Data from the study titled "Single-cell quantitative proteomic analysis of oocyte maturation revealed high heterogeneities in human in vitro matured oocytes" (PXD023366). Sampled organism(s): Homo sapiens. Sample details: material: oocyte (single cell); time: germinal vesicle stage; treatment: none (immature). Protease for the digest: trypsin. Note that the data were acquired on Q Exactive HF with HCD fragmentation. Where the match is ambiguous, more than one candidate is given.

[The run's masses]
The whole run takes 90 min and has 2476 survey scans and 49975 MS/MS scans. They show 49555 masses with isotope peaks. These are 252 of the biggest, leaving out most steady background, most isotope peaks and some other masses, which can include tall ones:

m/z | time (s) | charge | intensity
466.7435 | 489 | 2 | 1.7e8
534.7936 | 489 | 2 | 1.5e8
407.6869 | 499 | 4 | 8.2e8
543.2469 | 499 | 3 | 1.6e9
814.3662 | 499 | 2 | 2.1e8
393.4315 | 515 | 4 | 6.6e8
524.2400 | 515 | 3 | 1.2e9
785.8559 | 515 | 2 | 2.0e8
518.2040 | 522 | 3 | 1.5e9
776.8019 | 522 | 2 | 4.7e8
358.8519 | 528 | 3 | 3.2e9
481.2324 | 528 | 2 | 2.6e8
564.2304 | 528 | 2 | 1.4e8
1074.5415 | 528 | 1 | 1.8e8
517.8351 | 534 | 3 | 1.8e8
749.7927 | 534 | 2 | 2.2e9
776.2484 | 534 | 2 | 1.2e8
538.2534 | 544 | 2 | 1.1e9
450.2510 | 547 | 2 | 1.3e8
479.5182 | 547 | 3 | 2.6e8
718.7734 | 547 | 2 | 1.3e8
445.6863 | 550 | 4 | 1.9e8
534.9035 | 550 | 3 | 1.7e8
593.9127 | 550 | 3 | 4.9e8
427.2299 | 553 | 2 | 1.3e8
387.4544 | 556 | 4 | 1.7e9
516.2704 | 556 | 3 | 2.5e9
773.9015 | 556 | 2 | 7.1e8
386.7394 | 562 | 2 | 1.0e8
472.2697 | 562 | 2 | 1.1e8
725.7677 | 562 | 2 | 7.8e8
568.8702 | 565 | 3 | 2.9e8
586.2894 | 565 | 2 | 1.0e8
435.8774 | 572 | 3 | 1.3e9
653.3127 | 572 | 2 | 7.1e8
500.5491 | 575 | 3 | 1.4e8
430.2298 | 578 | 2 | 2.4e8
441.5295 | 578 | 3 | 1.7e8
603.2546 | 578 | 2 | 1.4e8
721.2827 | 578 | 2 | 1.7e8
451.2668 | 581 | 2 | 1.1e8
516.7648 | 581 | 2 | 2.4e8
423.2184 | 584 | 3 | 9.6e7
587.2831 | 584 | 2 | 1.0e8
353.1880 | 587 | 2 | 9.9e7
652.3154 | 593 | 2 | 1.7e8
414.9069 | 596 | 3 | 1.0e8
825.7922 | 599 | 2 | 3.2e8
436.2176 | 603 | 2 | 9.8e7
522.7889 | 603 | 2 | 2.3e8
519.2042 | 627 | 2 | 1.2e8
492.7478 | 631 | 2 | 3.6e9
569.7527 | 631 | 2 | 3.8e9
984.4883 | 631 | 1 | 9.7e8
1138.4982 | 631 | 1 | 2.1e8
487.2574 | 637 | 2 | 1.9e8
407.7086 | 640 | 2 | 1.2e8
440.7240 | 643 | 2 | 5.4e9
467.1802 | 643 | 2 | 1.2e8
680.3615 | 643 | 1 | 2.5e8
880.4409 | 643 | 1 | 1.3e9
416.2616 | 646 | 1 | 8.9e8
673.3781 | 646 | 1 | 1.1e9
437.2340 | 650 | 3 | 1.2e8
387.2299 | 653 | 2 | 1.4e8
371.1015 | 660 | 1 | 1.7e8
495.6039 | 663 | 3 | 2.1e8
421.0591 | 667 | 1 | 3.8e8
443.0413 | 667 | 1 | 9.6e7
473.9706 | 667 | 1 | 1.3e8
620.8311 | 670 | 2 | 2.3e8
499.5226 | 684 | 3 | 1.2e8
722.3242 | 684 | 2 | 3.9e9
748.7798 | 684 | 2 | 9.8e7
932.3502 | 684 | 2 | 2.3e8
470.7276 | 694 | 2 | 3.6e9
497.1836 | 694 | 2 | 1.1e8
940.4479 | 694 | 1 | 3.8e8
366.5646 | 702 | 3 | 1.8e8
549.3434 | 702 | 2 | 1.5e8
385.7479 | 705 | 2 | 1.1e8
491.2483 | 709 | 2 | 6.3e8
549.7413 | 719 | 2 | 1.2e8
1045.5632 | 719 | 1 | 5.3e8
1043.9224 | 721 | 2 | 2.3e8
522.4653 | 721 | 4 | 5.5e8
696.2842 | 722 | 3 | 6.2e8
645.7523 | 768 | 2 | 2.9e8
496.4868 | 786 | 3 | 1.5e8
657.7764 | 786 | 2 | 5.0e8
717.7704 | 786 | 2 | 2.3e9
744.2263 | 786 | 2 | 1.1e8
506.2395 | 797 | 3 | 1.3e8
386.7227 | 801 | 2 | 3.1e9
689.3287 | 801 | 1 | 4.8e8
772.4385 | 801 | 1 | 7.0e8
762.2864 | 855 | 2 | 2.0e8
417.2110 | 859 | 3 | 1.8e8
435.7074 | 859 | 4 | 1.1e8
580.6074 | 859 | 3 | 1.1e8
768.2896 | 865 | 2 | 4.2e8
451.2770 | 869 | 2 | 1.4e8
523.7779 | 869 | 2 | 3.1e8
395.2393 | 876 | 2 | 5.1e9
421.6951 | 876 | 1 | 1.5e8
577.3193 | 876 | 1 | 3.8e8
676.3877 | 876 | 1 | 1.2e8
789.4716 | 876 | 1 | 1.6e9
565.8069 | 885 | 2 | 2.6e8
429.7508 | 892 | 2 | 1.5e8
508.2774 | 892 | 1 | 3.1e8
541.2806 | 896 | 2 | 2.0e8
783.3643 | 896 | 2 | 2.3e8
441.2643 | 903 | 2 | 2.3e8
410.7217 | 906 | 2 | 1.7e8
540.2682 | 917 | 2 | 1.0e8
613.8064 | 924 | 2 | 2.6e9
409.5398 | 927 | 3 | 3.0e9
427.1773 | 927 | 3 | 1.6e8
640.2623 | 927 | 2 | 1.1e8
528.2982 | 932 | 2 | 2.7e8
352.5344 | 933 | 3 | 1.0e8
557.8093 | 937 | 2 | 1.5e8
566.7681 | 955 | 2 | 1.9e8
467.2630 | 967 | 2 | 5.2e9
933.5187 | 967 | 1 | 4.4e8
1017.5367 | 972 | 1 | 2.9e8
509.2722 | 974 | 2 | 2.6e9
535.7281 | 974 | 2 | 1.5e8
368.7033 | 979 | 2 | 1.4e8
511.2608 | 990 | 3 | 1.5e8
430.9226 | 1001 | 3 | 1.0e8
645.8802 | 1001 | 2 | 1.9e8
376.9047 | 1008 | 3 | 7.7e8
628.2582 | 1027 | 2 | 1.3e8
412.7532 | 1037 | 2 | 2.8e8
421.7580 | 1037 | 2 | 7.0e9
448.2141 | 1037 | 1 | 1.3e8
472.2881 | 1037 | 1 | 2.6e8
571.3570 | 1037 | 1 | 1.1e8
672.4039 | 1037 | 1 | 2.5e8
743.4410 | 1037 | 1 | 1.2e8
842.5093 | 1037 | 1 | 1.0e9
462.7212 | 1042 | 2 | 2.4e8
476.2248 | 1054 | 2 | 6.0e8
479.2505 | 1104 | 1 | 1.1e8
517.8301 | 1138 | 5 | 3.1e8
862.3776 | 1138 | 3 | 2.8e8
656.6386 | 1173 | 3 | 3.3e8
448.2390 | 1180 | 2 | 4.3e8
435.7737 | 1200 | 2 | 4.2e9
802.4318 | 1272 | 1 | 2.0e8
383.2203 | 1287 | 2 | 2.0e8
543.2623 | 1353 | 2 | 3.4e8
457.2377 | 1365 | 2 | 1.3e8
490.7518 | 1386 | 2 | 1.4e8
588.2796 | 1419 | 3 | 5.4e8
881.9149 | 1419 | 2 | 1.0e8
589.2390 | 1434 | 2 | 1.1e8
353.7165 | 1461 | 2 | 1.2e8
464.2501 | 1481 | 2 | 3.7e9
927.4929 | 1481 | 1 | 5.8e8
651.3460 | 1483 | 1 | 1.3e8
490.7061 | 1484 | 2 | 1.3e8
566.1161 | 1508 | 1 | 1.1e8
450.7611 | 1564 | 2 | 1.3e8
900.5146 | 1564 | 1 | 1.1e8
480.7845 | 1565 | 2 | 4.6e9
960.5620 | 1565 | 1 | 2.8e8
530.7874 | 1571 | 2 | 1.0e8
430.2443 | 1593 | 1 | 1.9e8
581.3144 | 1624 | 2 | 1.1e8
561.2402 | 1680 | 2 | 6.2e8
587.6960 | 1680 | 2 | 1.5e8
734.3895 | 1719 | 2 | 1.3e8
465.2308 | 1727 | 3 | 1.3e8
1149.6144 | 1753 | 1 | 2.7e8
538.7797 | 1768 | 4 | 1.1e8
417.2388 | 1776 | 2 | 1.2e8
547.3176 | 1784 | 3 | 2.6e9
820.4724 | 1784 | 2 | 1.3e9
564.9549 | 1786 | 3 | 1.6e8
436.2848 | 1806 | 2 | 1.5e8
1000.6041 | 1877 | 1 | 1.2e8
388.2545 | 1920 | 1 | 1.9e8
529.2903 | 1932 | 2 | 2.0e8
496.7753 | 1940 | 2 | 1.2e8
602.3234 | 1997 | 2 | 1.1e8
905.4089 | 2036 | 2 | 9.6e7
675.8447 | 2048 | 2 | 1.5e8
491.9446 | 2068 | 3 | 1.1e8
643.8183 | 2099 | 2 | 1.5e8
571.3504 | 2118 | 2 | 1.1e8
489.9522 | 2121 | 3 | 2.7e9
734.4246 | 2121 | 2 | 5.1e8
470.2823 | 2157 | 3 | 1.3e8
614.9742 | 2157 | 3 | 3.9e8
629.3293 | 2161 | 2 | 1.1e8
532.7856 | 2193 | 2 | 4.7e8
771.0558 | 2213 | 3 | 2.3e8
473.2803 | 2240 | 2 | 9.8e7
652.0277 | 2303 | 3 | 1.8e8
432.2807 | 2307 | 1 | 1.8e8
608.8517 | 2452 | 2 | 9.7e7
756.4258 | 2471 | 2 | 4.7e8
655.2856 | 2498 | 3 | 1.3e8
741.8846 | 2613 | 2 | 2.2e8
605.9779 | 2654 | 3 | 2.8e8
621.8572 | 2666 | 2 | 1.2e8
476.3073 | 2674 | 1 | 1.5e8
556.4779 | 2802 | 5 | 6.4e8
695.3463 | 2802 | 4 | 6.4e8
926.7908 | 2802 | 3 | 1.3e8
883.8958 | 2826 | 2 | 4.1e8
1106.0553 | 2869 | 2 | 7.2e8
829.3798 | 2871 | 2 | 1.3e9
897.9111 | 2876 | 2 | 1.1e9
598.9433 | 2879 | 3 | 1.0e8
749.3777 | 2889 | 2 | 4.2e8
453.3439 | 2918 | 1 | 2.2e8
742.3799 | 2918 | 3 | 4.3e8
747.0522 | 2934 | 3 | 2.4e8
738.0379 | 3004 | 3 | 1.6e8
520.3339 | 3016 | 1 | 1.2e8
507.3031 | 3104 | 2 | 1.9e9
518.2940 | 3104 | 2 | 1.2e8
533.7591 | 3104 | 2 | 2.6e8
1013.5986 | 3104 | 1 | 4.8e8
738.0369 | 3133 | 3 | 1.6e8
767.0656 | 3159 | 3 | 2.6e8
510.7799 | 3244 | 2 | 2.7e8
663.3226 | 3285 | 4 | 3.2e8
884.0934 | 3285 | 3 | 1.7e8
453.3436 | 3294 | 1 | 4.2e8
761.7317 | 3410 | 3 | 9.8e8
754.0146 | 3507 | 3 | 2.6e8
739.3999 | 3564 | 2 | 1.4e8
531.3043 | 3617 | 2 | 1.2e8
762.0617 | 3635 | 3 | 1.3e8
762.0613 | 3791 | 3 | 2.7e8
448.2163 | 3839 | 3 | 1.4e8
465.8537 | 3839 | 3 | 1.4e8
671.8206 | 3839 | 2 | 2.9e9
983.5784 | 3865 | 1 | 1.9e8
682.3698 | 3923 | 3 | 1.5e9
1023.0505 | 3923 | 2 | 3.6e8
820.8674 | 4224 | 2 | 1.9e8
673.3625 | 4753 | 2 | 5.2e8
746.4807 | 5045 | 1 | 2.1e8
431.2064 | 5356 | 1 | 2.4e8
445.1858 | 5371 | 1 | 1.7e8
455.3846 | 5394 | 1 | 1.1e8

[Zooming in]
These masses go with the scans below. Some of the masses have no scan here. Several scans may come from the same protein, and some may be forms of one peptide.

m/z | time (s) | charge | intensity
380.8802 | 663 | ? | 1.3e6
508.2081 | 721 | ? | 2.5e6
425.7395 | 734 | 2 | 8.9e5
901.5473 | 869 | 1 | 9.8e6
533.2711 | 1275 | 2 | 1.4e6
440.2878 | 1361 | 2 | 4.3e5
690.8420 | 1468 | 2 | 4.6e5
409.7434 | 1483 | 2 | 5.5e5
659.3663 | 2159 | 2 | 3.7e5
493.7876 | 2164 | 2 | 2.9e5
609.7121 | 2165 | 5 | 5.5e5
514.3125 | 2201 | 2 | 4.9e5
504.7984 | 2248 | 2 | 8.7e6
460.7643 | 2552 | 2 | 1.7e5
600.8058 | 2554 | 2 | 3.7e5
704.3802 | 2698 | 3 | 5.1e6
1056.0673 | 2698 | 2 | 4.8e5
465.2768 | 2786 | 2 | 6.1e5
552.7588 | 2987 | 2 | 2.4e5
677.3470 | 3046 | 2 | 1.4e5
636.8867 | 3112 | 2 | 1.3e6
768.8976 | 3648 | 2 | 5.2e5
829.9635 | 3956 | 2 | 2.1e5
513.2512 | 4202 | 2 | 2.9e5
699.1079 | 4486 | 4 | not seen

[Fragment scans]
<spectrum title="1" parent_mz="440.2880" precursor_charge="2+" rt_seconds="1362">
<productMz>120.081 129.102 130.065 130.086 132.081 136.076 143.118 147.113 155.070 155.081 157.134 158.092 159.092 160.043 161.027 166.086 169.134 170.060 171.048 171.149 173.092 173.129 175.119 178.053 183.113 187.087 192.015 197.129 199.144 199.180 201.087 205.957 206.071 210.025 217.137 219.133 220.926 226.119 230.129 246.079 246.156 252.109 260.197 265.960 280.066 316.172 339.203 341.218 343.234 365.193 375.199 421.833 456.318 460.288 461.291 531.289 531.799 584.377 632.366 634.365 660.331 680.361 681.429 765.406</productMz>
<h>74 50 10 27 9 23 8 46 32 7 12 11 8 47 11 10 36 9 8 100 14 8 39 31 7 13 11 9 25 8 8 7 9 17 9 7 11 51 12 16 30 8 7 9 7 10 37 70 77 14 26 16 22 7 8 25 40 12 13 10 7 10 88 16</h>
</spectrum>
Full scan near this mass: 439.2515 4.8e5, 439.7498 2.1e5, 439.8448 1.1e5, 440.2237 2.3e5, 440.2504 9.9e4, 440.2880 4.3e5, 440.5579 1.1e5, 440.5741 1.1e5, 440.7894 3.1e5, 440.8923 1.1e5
Ions assigned:
147.113 → y1
343.234 → y3
456.318 → y4
584.377 → y5
681.429 → y6
341.218 → y6++
199.144 → b2
129.102 → y1-H2O
130.086 → y1-NH3
171.149 → a2
339.203 → internal-PQI
Proposed peptide: VVPQIPVK (confident, 99%)

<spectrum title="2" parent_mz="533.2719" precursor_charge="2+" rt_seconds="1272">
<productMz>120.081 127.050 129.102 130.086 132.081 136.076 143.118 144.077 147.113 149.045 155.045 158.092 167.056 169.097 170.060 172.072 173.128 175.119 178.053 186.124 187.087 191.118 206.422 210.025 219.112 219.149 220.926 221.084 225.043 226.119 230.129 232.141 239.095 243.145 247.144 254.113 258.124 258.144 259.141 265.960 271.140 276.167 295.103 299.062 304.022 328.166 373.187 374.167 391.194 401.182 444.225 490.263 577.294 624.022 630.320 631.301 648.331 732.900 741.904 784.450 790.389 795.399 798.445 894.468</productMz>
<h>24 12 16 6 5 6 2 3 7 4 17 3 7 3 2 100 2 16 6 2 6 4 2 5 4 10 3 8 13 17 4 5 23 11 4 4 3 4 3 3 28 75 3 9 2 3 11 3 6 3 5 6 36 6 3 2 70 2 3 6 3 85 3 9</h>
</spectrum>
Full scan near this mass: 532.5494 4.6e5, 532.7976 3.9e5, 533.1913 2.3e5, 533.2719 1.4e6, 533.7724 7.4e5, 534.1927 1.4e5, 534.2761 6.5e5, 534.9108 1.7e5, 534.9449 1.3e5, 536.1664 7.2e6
Ions assigned:
175.119 → y1
276.167 → y2
391.194 → y3
490.263 → y4
577.294 → y5
648.331 → y6
795.399 → y7
894.468 → y8
172.072 → b2
271.140 → b3
158.092 → y1-NH3
259.141 → y2-NH3
373.187 → y3-H2O
374.167 → y3-NH3
630.320 → y6-H2O
631.301 → y6-NH3
155.045 → b2-NH3
254.113 → b3-NH3
401.182 → b4-NH3
144.077 → a2
243.145 → a3
191.118 → internal-FA-CO
219.112 → internal-FA
219.149 → internal-VF-CO
247.144 → internal-VF
258.144 → internal-ASV
120.081 → imm. F
Proposed peptide: GNVFASVDTR (confident, 99%)

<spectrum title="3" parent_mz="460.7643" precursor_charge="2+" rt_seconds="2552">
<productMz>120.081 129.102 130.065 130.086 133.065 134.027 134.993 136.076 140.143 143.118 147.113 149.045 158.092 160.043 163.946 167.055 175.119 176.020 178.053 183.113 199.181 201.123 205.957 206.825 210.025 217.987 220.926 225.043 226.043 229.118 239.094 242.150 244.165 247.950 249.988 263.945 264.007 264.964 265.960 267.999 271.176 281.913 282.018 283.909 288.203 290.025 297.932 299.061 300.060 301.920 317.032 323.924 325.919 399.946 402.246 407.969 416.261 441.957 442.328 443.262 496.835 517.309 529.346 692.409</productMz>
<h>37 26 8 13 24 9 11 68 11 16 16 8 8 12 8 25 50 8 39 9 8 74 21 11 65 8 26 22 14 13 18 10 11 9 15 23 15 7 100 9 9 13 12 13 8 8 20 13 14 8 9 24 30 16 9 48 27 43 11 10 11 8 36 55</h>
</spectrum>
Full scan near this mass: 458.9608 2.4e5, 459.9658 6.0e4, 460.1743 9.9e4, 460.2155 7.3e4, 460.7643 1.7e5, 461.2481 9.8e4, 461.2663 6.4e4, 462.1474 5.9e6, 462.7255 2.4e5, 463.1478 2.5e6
Ions assigned:
175.119 → y1
288.203 → y2
416.261 → y3
529.346 → y4
692.409 → y5
229.118 → b2
158.092 → y1-NH3
271.176 → y2-NH3
201.123 → a2
136.076 → imm. Y
Proposed peptide: DLYLQLR (confident, 99%)

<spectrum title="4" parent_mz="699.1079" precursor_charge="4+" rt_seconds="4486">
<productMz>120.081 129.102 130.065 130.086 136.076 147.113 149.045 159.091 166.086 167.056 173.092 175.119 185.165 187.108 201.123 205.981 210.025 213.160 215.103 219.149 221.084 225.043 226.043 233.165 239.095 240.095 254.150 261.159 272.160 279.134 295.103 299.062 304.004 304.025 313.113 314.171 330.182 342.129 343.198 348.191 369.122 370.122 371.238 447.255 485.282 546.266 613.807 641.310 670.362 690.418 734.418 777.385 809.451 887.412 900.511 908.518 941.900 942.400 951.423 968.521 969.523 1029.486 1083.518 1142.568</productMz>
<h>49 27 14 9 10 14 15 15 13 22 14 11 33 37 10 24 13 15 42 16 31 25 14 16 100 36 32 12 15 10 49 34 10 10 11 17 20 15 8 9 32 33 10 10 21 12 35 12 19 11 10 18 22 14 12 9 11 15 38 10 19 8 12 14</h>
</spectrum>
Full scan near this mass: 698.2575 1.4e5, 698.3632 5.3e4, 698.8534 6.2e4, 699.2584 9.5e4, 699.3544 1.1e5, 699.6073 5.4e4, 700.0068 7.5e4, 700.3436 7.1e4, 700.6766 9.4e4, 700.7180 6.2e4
Ions assigned:
175.119 → y1
371.238 → y3
485.282 → y4
670.362 → y6
887.412 → y8
1029.486 → y10
1142.568 → y11
173.092 → b2
272.160 → b3
343.198 → b4
254.150 → b3-H2O
120.081 → imm. F
Proposed peptide: ATVAPEDVSEVIFGHVLAAGC(cam)GQNPVR (probable, 90%)

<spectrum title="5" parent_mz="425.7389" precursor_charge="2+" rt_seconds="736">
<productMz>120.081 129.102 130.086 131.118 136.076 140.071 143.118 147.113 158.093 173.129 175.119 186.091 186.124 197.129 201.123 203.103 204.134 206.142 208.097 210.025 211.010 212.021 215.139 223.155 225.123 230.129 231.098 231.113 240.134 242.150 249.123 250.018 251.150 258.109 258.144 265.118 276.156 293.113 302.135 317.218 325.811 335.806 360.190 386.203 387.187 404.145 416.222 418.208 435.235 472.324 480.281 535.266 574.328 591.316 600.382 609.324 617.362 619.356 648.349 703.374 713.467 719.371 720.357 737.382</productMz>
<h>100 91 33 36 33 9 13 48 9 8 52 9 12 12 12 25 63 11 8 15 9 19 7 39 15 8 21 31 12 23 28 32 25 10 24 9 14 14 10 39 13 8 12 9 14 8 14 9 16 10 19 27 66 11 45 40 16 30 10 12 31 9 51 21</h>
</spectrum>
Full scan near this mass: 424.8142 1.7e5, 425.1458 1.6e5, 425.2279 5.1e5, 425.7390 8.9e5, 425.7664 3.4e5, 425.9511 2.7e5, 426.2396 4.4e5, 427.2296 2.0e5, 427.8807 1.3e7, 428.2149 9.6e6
Ions assigned:
147.113 → y1
204.134 → y2
317.218 → y3
480.281 → y4
609.324 → y5
737.382 → y6
242.150 → b2
129.102 → y1-H2O
130.086 → y1-NH3
186.124 → y2-H2O
591.316 → y5-H2O
719.371 → y6-H2O
720.357 → y6-NH3
360.190 → y6-H2O++
225.123 → b2-NH3
136.076 → imm. Y
Proposed peptide: LQEYLGK (confident, 99%)

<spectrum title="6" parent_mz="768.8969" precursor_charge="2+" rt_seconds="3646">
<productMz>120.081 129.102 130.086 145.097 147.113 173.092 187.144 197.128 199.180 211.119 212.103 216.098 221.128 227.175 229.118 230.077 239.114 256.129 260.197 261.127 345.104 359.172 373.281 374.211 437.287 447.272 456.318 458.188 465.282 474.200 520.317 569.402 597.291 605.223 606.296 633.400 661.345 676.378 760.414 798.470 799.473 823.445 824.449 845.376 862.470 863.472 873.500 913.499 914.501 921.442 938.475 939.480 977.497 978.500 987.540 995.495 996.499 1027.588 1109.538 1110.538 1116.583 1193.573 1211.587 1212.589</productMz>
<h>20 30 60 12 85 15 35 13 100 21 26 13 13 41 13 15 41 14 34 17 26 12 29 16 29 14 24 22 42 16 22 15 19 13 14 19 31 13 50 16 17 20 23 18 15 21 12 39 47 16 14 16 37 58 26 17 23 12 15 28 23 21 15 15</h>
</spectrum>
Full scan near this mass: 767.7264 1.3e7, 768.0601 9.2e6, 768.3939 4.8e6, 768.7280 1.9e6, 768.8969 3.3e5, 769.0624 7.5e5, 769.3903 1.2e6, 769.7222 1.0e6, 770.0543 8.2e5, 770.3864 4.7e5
Ions assigned:
661.345 → y5
760.414 → y6
873.500 → y7
987.540 → y8
1116.583 → y9
173.092 → b2
256.129 → b3-H2O
145.097 → a2
120.081 → imm. F
Proposed peptide: TATFENIVC(cam)VLNR (probable, 90%)

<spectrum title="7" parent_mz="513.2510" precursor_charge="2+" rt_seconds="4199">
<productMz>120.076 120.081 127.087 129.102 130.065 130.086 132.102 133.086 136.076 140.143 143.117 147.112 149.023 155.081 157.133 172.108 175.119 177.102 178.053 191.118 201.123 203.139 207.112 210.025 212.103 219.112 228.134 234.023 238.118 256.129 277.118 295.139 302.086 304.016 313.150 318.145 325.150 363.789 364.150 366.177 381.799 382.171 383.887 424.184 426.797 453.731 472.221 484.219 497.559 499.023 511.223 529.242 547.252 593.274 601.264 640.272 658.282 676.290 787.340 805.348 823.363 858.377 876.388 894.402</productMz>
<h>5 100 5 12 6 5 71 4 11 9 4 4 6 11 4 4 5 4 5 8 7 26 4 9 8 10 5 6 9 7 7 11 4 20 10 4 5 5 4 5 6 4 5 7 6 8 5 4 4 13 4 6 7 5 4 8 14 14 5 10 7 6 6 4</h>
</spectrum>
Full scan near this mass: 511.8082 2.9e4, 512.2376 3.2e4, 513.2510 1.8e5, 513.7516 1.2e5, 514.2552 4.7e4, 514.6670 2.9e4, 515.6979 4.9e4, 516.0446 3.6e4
Ions assigned:
132.102 → y1
203.139 → y2
155.081 → b2
212.103 → b3
313.150 → b4
547.252 → b6
676.290 → b7
823.363 → b8
894.402 → b9
295.139 → b4-H2O
382.171 → b5-H2O
529.242 → b6-H2O
658.282 → b7-H2O
805.348 → b8-H2O
876.388 → b9-H2O
127.087 → a2
191.118 → internal-FA-CO
219.112 → internal-FA
238.118 → internal-PGT-H2O
256.129 → internal-PGT
277.118 → internal-FE
364.150 → internal-SFE
424.184 → internal-FEF
120.081 → imm. F
Proposed peptide: GPGTSFEFAL (confident, 99%)

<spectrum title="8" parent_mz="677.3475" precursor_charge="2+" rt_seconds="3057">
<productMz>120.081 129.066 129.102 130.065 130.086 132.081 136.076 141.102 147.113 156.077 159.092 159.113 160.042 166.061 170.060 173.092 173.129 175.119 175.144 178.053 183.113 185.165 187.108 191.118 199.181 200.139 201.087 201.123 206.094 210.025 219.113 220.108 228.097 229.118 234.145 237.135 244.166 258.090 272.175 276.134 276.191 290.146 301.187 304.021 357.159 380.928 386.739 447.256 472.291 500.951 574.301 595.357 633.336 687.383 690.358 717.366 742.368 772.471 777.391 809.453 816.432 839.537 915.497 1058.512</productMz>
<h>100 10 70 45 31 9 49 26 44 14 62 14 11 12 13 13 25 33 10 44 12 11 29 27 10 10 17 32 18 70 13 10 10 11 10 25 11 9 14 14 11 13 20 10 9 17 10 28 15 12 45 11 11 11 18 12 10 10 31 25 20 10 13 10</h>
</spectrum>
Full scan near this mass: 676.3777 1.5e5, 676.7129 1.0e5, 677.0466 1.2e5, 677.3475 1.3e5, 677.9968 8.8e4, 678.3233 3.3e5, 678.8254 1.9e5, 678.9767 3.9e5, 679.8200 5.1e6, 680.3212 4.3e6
Ions assigned:
147.113 → y1
574.301 → y5
687.383 → y6
816.432 → y7
915.497 → y8
219.113 → b2
276.134 → b3
129.102 → y1-H2O
130.086 → y1-NH3
200.139 → y2-H2O
201.123 → y2-NH3
191.118 → a2
357.159 → internal-PC(cam)V
120.081 → imm. F
136.076 → imm. Y
Proposed peptide: AFGYVEIPC(cam)VAK (confident, 99%)

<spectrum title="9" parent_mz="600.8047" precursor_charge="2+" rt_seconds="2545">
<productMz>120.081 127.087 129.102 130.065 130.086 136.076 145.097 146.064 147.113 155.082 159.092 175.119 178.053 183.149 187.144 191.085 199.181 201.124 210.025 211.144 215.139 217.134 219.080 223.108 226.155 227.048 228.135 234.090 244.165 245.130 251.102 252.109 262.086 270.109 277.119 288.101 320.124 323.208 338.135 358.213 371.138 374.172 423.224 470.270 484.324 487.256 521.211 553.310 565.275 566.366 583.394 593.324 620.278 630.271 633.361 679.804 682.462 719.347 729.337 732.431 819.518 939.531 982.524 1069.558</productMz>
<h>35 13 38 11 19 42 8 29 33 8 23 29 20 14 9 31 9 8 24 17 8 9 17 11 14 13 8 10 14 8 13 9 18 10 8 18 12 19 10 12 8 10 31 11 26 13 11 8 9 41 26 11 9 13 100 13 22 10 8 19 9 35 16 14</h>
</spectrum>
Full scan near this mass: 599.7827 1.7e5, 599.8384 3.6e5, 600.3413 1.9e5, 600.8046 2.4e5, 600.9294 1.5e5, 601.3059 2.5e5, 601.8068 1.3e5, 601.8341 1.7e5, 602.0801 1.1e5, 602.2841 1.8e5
Ions assigned:
147.113 → y1
423.224 → y3
633.361 → y5
732.431 → y6
982.524 → y8
1069.558 → y9
219.080 → b2
129.102 → y1-H2O
130.086 → y1-NH3
288.101 → b3-H2O
191.085 → a2
320.124 → internal-SSY-H2O
338.135 → internal-SSY
358.213 → internal-PIF
487.256 → internal-PIFE
120.081 → imm. F
136.076 → imm. Y
Proposed peptide: MSSYVPIFEK (confident, 99%)

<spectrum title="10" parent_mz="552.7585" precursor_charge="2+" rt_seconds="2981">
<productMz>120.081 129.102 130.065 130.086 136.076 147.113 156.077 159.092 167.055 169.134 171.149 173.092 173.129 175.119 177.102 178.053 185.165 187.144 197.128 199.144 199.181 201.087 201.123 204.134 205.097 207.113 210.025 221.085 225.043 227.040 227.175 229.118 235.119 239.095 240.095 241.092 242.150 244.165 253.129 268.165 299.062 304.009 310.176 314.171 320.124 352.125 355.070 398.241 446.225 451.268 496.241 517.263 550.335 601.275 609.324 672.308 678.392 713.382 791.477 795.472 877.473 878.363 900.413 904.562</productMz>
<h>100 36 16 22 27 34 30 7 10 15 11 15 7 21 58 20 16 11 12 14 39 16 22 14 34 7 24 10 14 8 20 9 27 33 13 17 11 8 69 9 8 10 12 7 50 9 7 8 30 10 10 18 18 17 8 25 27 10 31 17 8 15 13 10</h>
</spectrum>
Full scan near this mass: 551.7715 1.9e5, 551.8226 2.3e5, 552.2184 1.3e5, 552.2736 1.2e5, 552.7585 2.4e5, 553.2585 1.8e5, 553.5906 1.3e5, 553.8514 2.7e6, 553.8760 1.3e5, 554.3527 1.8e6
Ions assigned:
156.077 → y1
253.129 → y2
601.275 → y5
672.308 → y6
900.413 → y8
205.097 → b2
320.124 → b3
235.119 → y2-H2O
177.102 → a2
120.081 → imm. F
Proposed peptide: GFDLASFNPH (confident, 99%)

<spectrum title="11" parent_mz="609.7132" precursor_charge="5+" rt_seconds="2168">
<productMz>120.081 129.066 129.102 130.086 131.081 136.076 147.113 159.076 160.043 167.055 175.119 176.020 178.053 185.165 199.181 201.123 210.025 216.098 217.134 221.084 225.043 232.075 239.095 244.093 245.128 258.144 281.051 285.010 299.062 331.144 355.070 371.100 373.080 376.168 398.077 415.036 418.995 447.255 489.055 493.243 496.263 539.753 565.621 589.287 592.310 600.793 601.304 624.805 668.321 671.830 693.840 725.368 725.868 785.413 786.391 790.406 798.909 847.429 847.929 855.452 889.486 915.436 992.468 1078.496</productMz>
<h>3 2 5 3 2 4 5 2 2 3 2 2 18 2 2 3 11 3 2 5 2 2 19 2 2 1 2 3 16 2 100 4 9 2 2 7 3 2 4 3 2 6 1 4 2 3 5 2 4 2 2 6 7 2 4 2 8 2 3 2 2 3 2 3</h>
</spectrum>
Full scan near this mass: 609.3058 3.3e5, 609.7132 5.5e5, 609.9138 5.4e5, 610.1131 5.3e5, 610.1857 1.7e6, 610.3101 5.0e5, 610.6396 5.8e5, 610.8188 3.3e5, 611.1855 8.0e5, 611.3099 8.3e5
Ions assigned:
147.113 → y1
493.243 → y4
592.310 → y5
786.391 → y7
915.436 → y8
1078.496 → y9
539.753 → y9++
589.287 → y10++
624.805 → y11++
668.321 → y12++
129.066 → b2
244.093 → b3
693.840 → b13++
798.909 → b15++
855.452 → b16++
129.102 → y1-H2O
130.086 → y1-NH3
216.098 → a3
136.076 → imm. Y
Proposed peptide: GADINAPDKH(ox)HITPLLSAVYEGHVSC(cam)VK (unlikely, 15%); or GADINAPDKHH(ox)ITPLLSAVYEGHVSC(cam)VK (unlikely, 15%)

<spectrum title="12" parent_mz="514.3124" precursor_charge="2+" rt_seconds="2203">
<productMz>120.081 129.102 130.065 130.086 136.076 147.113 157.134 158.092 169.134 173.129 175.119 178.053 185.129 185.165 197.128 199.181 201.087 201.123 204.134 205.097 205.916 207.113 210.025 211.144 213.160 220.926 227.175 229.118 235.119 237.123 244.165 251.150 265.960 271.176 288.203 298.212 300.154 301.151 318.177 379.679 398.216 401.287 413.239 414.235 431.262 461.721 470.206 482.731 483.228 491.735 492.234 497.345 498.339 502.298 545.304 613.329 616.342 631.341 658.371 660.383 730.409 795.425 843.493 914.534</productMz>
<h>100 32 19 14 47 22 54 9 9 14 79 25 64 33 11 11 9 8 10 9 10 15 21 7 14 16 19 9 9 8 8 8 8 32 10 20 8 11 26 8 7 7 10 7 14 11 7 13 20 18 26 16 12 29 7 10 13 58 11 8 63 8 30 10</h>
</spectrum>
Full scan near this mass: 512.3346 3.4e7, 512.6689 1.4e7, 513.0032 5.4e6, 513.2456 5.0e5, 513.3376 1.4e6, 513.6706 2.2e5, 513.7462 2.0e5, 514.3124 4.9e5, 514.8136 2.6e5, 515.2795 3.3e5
Ions assigned:
147.113 → y1
204.134 → y2
318.177 → y3
431.262 → y4
502.298 → y5
631.341 → y6
730.409 → y7
843.493 → y8
914.534 → y9
185.129 → b2
298.212 → b3
129.102 → y1-H2O
130.086 → y1-NH3
301.151 → y3-NH3
414.235 → y4-NH3
613.329 → y6-H2O
157.134 → a2
300.154 → internal-VEA
413.239 → internal-AIVE
Proposed peptide: LAIVEALNGK (confident, 99%)

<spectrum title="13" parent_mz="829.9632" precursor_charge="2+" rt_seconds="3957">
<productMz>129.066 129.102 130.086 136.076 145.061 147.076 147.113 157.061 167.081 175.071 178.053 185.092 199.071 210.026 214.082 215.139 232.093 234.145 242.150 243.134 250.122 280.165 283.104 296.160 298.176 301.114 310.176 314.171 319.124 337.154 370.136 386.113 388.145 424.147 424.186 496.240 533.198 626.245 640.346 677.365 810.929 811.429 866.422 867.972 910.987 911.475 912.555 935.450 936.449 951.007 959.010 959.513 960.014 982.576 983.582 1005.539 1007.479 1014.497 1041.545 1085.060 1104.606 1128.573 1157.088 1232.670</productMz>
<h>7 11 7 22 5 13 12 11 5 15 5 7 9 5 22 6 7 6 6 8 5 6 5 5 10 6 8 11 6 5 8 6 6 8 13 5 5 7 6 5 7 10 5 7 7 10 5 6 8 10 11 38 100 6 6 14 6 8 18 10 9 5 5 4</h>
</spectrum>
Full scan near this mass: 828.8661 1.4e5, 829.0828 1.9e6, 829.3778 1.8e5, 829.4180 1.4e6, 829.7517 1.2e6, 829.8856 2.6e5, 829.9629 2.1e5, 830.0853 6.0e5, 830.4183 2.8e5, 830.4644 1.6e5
Ions assigned:
147.113 → y1
234.145 → y2
677.365 → y6
1005.539 → y9
1104.606 → y10
1232.670 → y11
243.134 → b2
314.171 → b3
129.102 → y1-H2O
130.086 → y1-NH3
296.160 → b3-H2O
215.139 → a2
Proposed peptide: ELALQVSQICIQVSK (probable, 90%)

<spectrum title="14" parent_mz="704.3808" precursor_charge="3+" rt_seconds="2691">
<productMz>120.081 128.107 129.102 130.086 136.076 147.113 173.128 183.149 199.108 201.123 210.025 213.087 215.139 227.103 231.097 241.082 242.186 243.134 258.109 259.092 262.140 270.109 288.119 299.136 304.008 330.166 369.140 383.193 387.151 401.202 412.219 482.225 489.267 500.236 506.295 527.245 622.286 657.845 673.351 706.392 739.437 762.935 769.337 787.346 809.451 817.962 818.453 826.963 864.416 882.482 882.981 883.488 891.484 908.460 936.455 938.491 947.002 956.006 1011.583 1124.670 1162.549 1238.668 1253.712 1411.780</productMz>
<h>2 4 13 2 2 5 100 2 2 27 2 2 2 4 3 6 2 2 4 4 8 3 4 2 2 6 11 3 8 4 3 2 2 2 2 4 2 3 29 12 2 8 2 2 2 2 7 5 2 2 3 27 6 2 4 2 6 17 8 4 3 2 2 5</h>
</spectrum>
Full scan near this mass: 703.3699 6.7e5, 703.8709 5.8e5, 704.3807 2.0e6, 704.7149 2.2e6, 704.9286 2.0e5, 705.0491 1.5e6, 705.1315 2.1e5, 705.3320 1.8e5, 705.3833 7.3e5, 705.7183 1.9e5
Ions assigned:
147.113 → y1
262.140 → y2
489.267 → y4
673.351 → y6
883.488 → y8
1011.583 → y9
506.295 → y9++
1124.670 → y10
1253.712 → y11
1411.780 → y13
706.392 → y13++
762.935 → y14++
826.963 → y15++
891.484 → y16++
956.006 → y17++
201.123 → b2
330.166 → b3
129.102 → y1-H2O
130.086 → y1-NH3
817.962 → y15-H2O++
818.453 → y15-NH3++
882.482 → y16-H2O++
882.981 → y16-NH3++
947.002 → y17-H2O++
173.128 → a2
213.087 → internal-TE-H2O
215.139 → internal-IE-CO
231.097 → internal-TE
241.082 → internal-EE-H2O
242.186 → internal-IK
243.134 → internal-IE
258.109 → internal-EQ
259.092 → internal-EE
270.109 → internal-GTE-H2O
288.119 → internal-GTE
299.136 → internal-PSN
369.140 → internal-EEQ-H2O
387.151 → internal-EEQ
401.202 → internal-LGTE
412.219 → internal-IPSN
500.236 → internal-IEEQ
527.245 → internal-PSNID
Proposed peptide: SIEEQLGTEIKPIPSNIDK (confident, 99%)

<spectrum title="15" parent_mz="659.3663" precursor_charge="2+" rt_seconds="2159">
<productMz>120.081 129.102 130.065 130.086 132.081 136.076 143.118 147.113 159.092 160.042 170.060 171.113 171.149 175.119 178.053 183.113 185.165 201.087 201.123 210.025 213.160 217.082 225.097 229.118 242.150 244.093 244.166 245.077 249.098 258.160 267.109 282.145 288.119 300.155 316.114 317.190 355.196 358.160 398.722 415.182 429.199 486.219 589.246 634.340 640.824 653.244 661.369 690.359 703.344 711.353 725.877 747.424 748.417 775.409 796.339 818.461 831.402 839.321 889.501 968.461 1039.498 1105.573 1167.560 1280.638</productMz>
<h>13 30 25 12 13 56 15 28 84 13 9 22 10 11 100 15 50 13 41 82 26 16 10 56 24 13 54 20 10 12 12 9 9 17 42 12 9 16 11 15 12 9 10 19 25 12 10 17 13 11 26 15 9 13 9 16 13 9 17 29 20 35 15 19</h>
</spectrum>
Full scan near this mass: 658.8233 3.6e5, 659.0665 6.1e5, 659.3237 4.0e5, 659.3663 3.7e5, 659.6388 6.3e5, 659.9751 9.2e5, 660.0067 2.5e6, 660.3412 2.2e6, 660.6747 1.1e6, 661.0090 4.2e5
Ions assigned:
147.113 → y1
634.340 → y6
747.424 → y7
818.461 → y8
889.501 → y9
1105.573 → y11
213.160 → b2
129.102 → y1-H2O
130.086 → y1-NH3
185.165 → a2
Proposed peptide: VLSEAAISASLEK (confident, 99%)

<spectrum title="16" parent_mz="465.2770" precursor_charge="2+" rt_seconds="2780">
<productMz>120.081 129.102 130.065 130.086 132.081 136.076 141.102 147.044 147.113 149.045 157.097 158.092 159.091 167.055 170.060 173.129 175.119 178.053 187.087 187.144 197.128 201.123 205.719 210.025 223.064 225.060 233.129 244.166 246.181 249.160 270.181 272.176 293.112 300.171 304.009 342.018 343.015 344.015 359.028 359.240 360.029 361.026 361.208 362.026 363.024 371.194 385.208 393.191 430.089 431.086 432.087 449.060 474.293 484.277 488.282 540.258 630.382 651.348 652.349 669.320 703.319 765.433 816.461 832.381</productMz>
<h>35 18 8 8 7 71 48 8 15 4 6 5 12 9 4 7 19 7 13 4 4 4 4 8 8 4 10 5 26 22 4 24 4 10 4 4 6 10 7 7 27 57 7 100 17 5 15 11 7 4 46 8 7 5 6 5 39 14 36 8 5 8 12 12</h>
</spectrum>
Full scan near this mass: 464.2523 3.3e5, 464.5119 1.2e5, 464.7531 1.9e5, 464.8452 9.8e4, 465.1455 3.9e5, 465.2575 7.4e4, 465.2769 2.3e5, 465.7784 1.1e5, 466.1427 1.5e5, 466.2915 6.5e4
Ions assigned:
147.113 → y1
246.181 → y2
361.208 → y3
474.293 → y4
630.382 → y6
816.461 → y7
300.171 → b2
129.102 → y1-H2O
130.086 → y1-NH3
765.433 → b7-H2O
272.176 → a2
159.091 → imm. W
Proposed peptide: LWGVIDVK (confident, 99%)

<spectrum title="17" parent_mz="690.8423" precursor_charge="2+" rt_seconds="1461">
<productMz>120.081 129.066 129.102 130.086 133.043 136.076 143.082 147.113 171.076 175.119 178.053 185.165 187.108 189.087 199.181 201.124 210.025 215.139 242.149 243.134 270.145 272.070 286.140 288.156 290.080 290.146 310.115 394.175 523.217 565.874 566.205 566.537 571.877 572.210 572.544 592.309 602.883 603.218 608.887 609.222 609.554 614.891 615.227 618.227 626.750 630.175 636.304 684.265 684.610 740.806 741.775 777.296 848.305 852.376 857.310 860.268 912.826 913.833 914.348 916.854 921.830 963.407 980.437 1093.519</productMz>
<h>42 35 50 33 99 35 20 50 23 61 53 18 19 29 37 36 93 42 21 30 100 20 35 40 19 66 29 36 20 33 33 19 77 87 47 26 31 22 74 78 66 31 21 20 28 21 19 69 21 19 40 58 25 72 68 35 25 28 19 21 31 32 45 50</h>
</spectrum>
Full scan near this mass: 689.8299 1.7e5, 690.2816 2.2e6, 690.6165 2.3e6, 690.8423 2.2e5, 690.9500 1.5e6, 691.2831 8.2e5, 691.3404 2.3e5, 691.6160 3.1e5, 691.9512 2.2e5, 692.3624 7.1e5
Ions assigned:
147.113 → y1
394.175 → y3
523.217 → y4
636.304 → y5
852.376 → y7
980.437 → y8
1093.519 → y9
189.087 → b2
288.156 → b3
129.102 → y1-H2O
130.086 → y1-NH3
963.407 → y8-NH3
171.076 → b2-H2O
270.145 → b3-H2O
133.043 → imm. C(cam)
Proposed peptide: STVLQSELESC(cam)K (probable, 90%)

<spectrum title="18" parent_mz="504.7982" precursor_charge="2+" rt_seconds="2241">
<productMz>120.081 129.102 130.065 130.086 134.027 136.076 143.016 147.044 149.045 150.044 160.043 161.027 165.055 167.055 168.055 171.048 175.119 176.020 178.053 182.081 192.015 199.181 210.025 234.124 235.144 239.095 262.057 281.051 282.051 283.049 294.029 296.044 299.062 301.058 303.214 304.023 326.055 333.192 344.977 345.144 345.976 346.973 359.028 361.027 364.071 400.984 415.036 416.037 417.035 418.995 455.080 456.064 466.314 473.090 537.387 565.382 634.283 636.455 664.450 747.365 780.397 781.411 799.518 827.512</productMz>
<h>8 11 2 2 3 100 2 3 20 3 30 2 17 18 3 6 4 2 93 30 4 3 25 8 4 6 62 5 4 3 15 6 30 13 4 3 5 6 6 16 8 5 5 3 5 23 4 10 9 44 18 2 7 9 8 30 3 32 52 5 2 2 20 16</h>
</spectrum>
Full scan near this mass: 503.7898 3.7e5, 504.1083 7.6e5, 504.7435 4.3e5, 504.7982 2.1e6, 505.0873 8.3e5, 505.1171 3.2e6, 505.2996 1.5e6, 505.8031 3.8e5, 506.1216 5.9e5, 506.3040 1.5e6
Ions assigned:
182.081 → y1
345.144 → y2
466.314 → b4
565.382 → b5
664.450 → b6
827.512 → b7
537.387 → a5
636.455 → a6
799.518 → a7
136.076 → imm. Y
Proposed peptide: RPLVVVYY (probable, 90%)

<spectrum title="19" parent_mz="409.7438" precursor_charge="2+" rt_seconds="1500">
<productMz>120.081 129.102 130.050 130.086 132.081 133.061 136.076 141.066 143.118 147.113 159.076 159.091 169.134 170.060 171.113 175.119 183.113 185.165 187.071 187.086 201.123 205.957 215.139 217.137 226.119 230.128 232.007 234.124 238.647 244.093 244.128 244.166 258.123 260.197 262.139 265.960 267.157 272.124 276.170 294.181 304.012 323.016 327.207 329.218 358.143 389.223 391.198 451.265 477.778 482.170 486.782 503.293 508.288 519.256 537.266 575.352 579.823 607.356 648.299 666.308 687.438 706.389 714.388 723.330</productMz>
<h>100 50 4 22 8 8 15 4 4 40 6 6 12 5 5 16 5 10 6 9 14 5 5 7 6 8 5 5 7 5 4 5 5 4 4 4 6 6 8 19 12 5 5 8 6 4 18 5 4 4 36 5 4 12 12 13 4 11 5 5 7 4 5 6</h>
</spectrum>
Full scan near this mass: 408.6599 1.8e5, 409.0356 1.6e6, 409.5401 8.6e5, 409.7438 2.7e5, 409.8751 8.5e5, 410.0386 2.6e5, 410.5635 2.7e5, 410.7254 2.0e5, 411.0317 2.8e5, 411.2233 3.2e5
Ions assigned:
147.113 → y1
260.197 → y2
575.352 → y5
244.128 → b2
129.102 → y1-H2O
130.086 → y1-NH3
226.119 → b2-H2O
329.218 → a3
Proposed peptide: KDIAMLK (probable, 90%)

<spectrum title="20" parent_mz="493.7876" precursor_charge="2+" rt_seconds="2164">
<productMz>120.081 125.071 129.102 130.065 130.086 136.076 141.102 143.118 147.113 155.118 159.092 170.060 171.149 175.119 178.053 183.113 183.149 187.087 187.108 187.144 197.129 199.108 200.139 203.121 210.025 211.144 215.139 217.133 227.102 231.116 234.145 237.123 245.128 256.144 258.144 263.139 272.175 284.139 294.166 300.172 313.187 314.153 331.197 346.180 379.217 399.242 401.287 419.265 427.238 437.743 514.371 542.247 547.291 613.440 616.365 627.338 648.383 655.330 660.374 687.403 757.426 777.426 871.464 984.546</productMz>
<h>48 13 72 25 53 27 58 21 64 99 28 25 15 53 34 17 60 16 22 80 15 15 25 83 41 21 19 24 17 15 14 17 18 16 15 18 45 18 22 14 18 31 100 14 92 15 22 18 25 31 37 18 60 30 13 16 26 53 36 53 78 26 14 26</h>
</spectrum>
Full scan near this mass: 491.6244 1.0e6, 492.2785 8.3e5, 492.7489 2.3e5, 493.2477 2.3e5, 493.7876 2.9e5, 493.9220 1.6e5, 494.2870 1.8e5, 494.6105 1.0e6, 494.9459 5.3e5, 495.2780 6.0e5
Ions assigned:
147.113 → y1
616.365 → y5
687.403 → y6
300.172 → b2
129.102 → y1-H2O
130.086 → y1-NH3
258.144 → y2-NH3
272.175 → a2
159.092 → imm. W
Proposed peptide: LWAVELQK (probable, 90%)

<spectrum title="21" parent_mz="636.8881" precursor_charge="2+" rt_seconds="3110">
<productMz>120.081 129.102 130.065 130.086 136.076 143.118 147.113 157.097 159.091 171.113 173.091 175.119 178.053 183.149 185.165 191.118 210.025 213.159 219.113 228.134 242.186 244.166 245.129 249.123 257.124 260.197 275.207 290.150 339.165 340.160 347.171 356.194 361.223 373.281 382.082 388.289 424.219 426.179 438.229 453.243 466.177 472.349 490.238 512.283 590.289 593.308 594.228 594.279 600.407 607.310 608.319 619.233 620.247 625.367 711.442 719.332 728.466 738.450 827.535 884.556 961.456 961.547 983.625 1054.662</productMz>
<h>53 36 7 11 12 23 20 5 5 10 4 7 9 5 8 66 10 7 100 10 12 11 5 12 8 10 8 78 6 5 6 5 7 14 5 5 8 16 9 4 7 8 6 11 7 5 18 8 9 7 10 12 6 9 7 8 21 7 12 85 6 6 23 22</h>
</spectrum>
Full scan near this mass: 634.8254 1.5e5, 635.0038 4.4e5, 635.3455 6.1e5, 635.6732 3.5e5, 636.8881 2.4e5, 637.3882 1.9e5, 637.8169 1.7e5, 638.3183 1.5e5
Ions assigned:
147.113 → y1
260.197 → y2
373.281 → y3
472.349 → y4
600.407 → y5
728.466 → y6
827.535 → y7
884.556 → y8
983.625 → y9
1054.662 → y10
219.113 → b2
290.150 → b3
129.102 → y1-H2O
130.086 → y1-NH3
242.186 → y2-H2O
711.442 → y6-NH3
191.118 → a2
143.118 → internal-AV-CO
157.097 → internal-VG
171.113 → internal-AV
185.165 → internal-VL-CO
213.159 → internal-VL
228.134 → internal-VQ
257.124 → internal-QQ
356.194 → internal-VQQ
120.081 → imm. F
Proposed peptide: AFAVGVQQVLLK (confident, 99%)

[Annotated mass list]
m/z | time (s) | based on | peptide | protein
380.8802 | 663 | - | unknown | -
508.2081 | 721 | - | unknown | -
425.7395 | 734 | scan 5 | LQEYLGK | LARP1
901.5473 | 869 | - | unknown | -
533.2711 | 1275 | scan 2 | GNVFASVDTR | DDX4
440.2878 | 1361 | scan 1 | VVPQIPVK | AMDHD2
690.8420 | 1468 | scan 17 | STVLQSELESC(cam)K | RABGGTA
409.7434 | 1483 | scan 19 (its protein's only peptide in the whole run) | KDIAMLK | ANKRD18A (rests on one peptide)
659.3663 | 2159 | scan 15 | VLSEAAISASLEK | ACSL3
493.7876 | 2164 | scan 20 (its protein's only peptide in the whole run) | LWAVELQK | SYNJ1 (rests on one peptide)
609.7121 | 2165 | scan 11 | GADINAPDKH(ox)HITPLLSAVYEGHVSC(cam)VK (only a guess) | MTPN, if the peptide is right
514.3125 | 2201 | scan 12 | LAIVEALNGK | PARK7
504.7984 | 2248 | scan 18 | RPLVVVYY | PDIA4
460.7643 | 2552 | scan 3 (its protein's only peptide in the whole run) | DLYLQLR | ADAMTS17 (rests on one peptide)
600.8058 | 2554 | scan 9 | MSSYVPIFEK | DDX4
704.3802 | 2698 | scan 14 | SIEEQLGTEIKPIPSNIDK | DDX6
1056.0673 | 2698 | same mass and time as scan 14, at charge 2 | SIEEQLGTEIKPIPSNIDK | DDX6
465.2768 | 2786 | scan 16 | LWGVIDVK | CHORDC1
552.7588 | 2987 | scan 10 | GFDLASFNPH | PON2
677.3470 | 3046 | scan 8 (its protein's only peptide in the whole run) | AFGYVEIPC(cam)VAK | PPCDC (rests on one peptide)
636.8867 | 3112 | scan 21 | AFAVGVQQVLLK | IPO7
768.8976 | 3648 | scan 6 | TATFENIVC(cam)VLNR | TRAF2
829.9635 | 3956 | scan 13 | ELALQVSQICIQVSK | DDX6
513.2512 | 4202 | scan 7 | GPGTSFEFAL | PARK7
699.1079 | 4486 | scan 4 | ATVAPEDVSEVIFGHVLAAGC(cam)GQNPVR | ACAT2

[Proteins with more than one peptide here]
- Scans 2 and 9: 2 peptides of Probable ATP-dependent RNA helicase DDX4 (DDX4, Q9NQI0). These scans cover residues 14-23 and 689-698 of its 724 residues.
- Scans 7 and 12: 2 peptides of Parkinson disease protein 7 (PARK7, Q99497). These scans cover residues 157-175 of its 189 residues.
- Scans 13 and 14: 2 peptides of Probable ATP-dependent RNA helicase DDX6 (DDX6, P26196). These scans cover residues 175-189 and 448-466 of its 483 residues.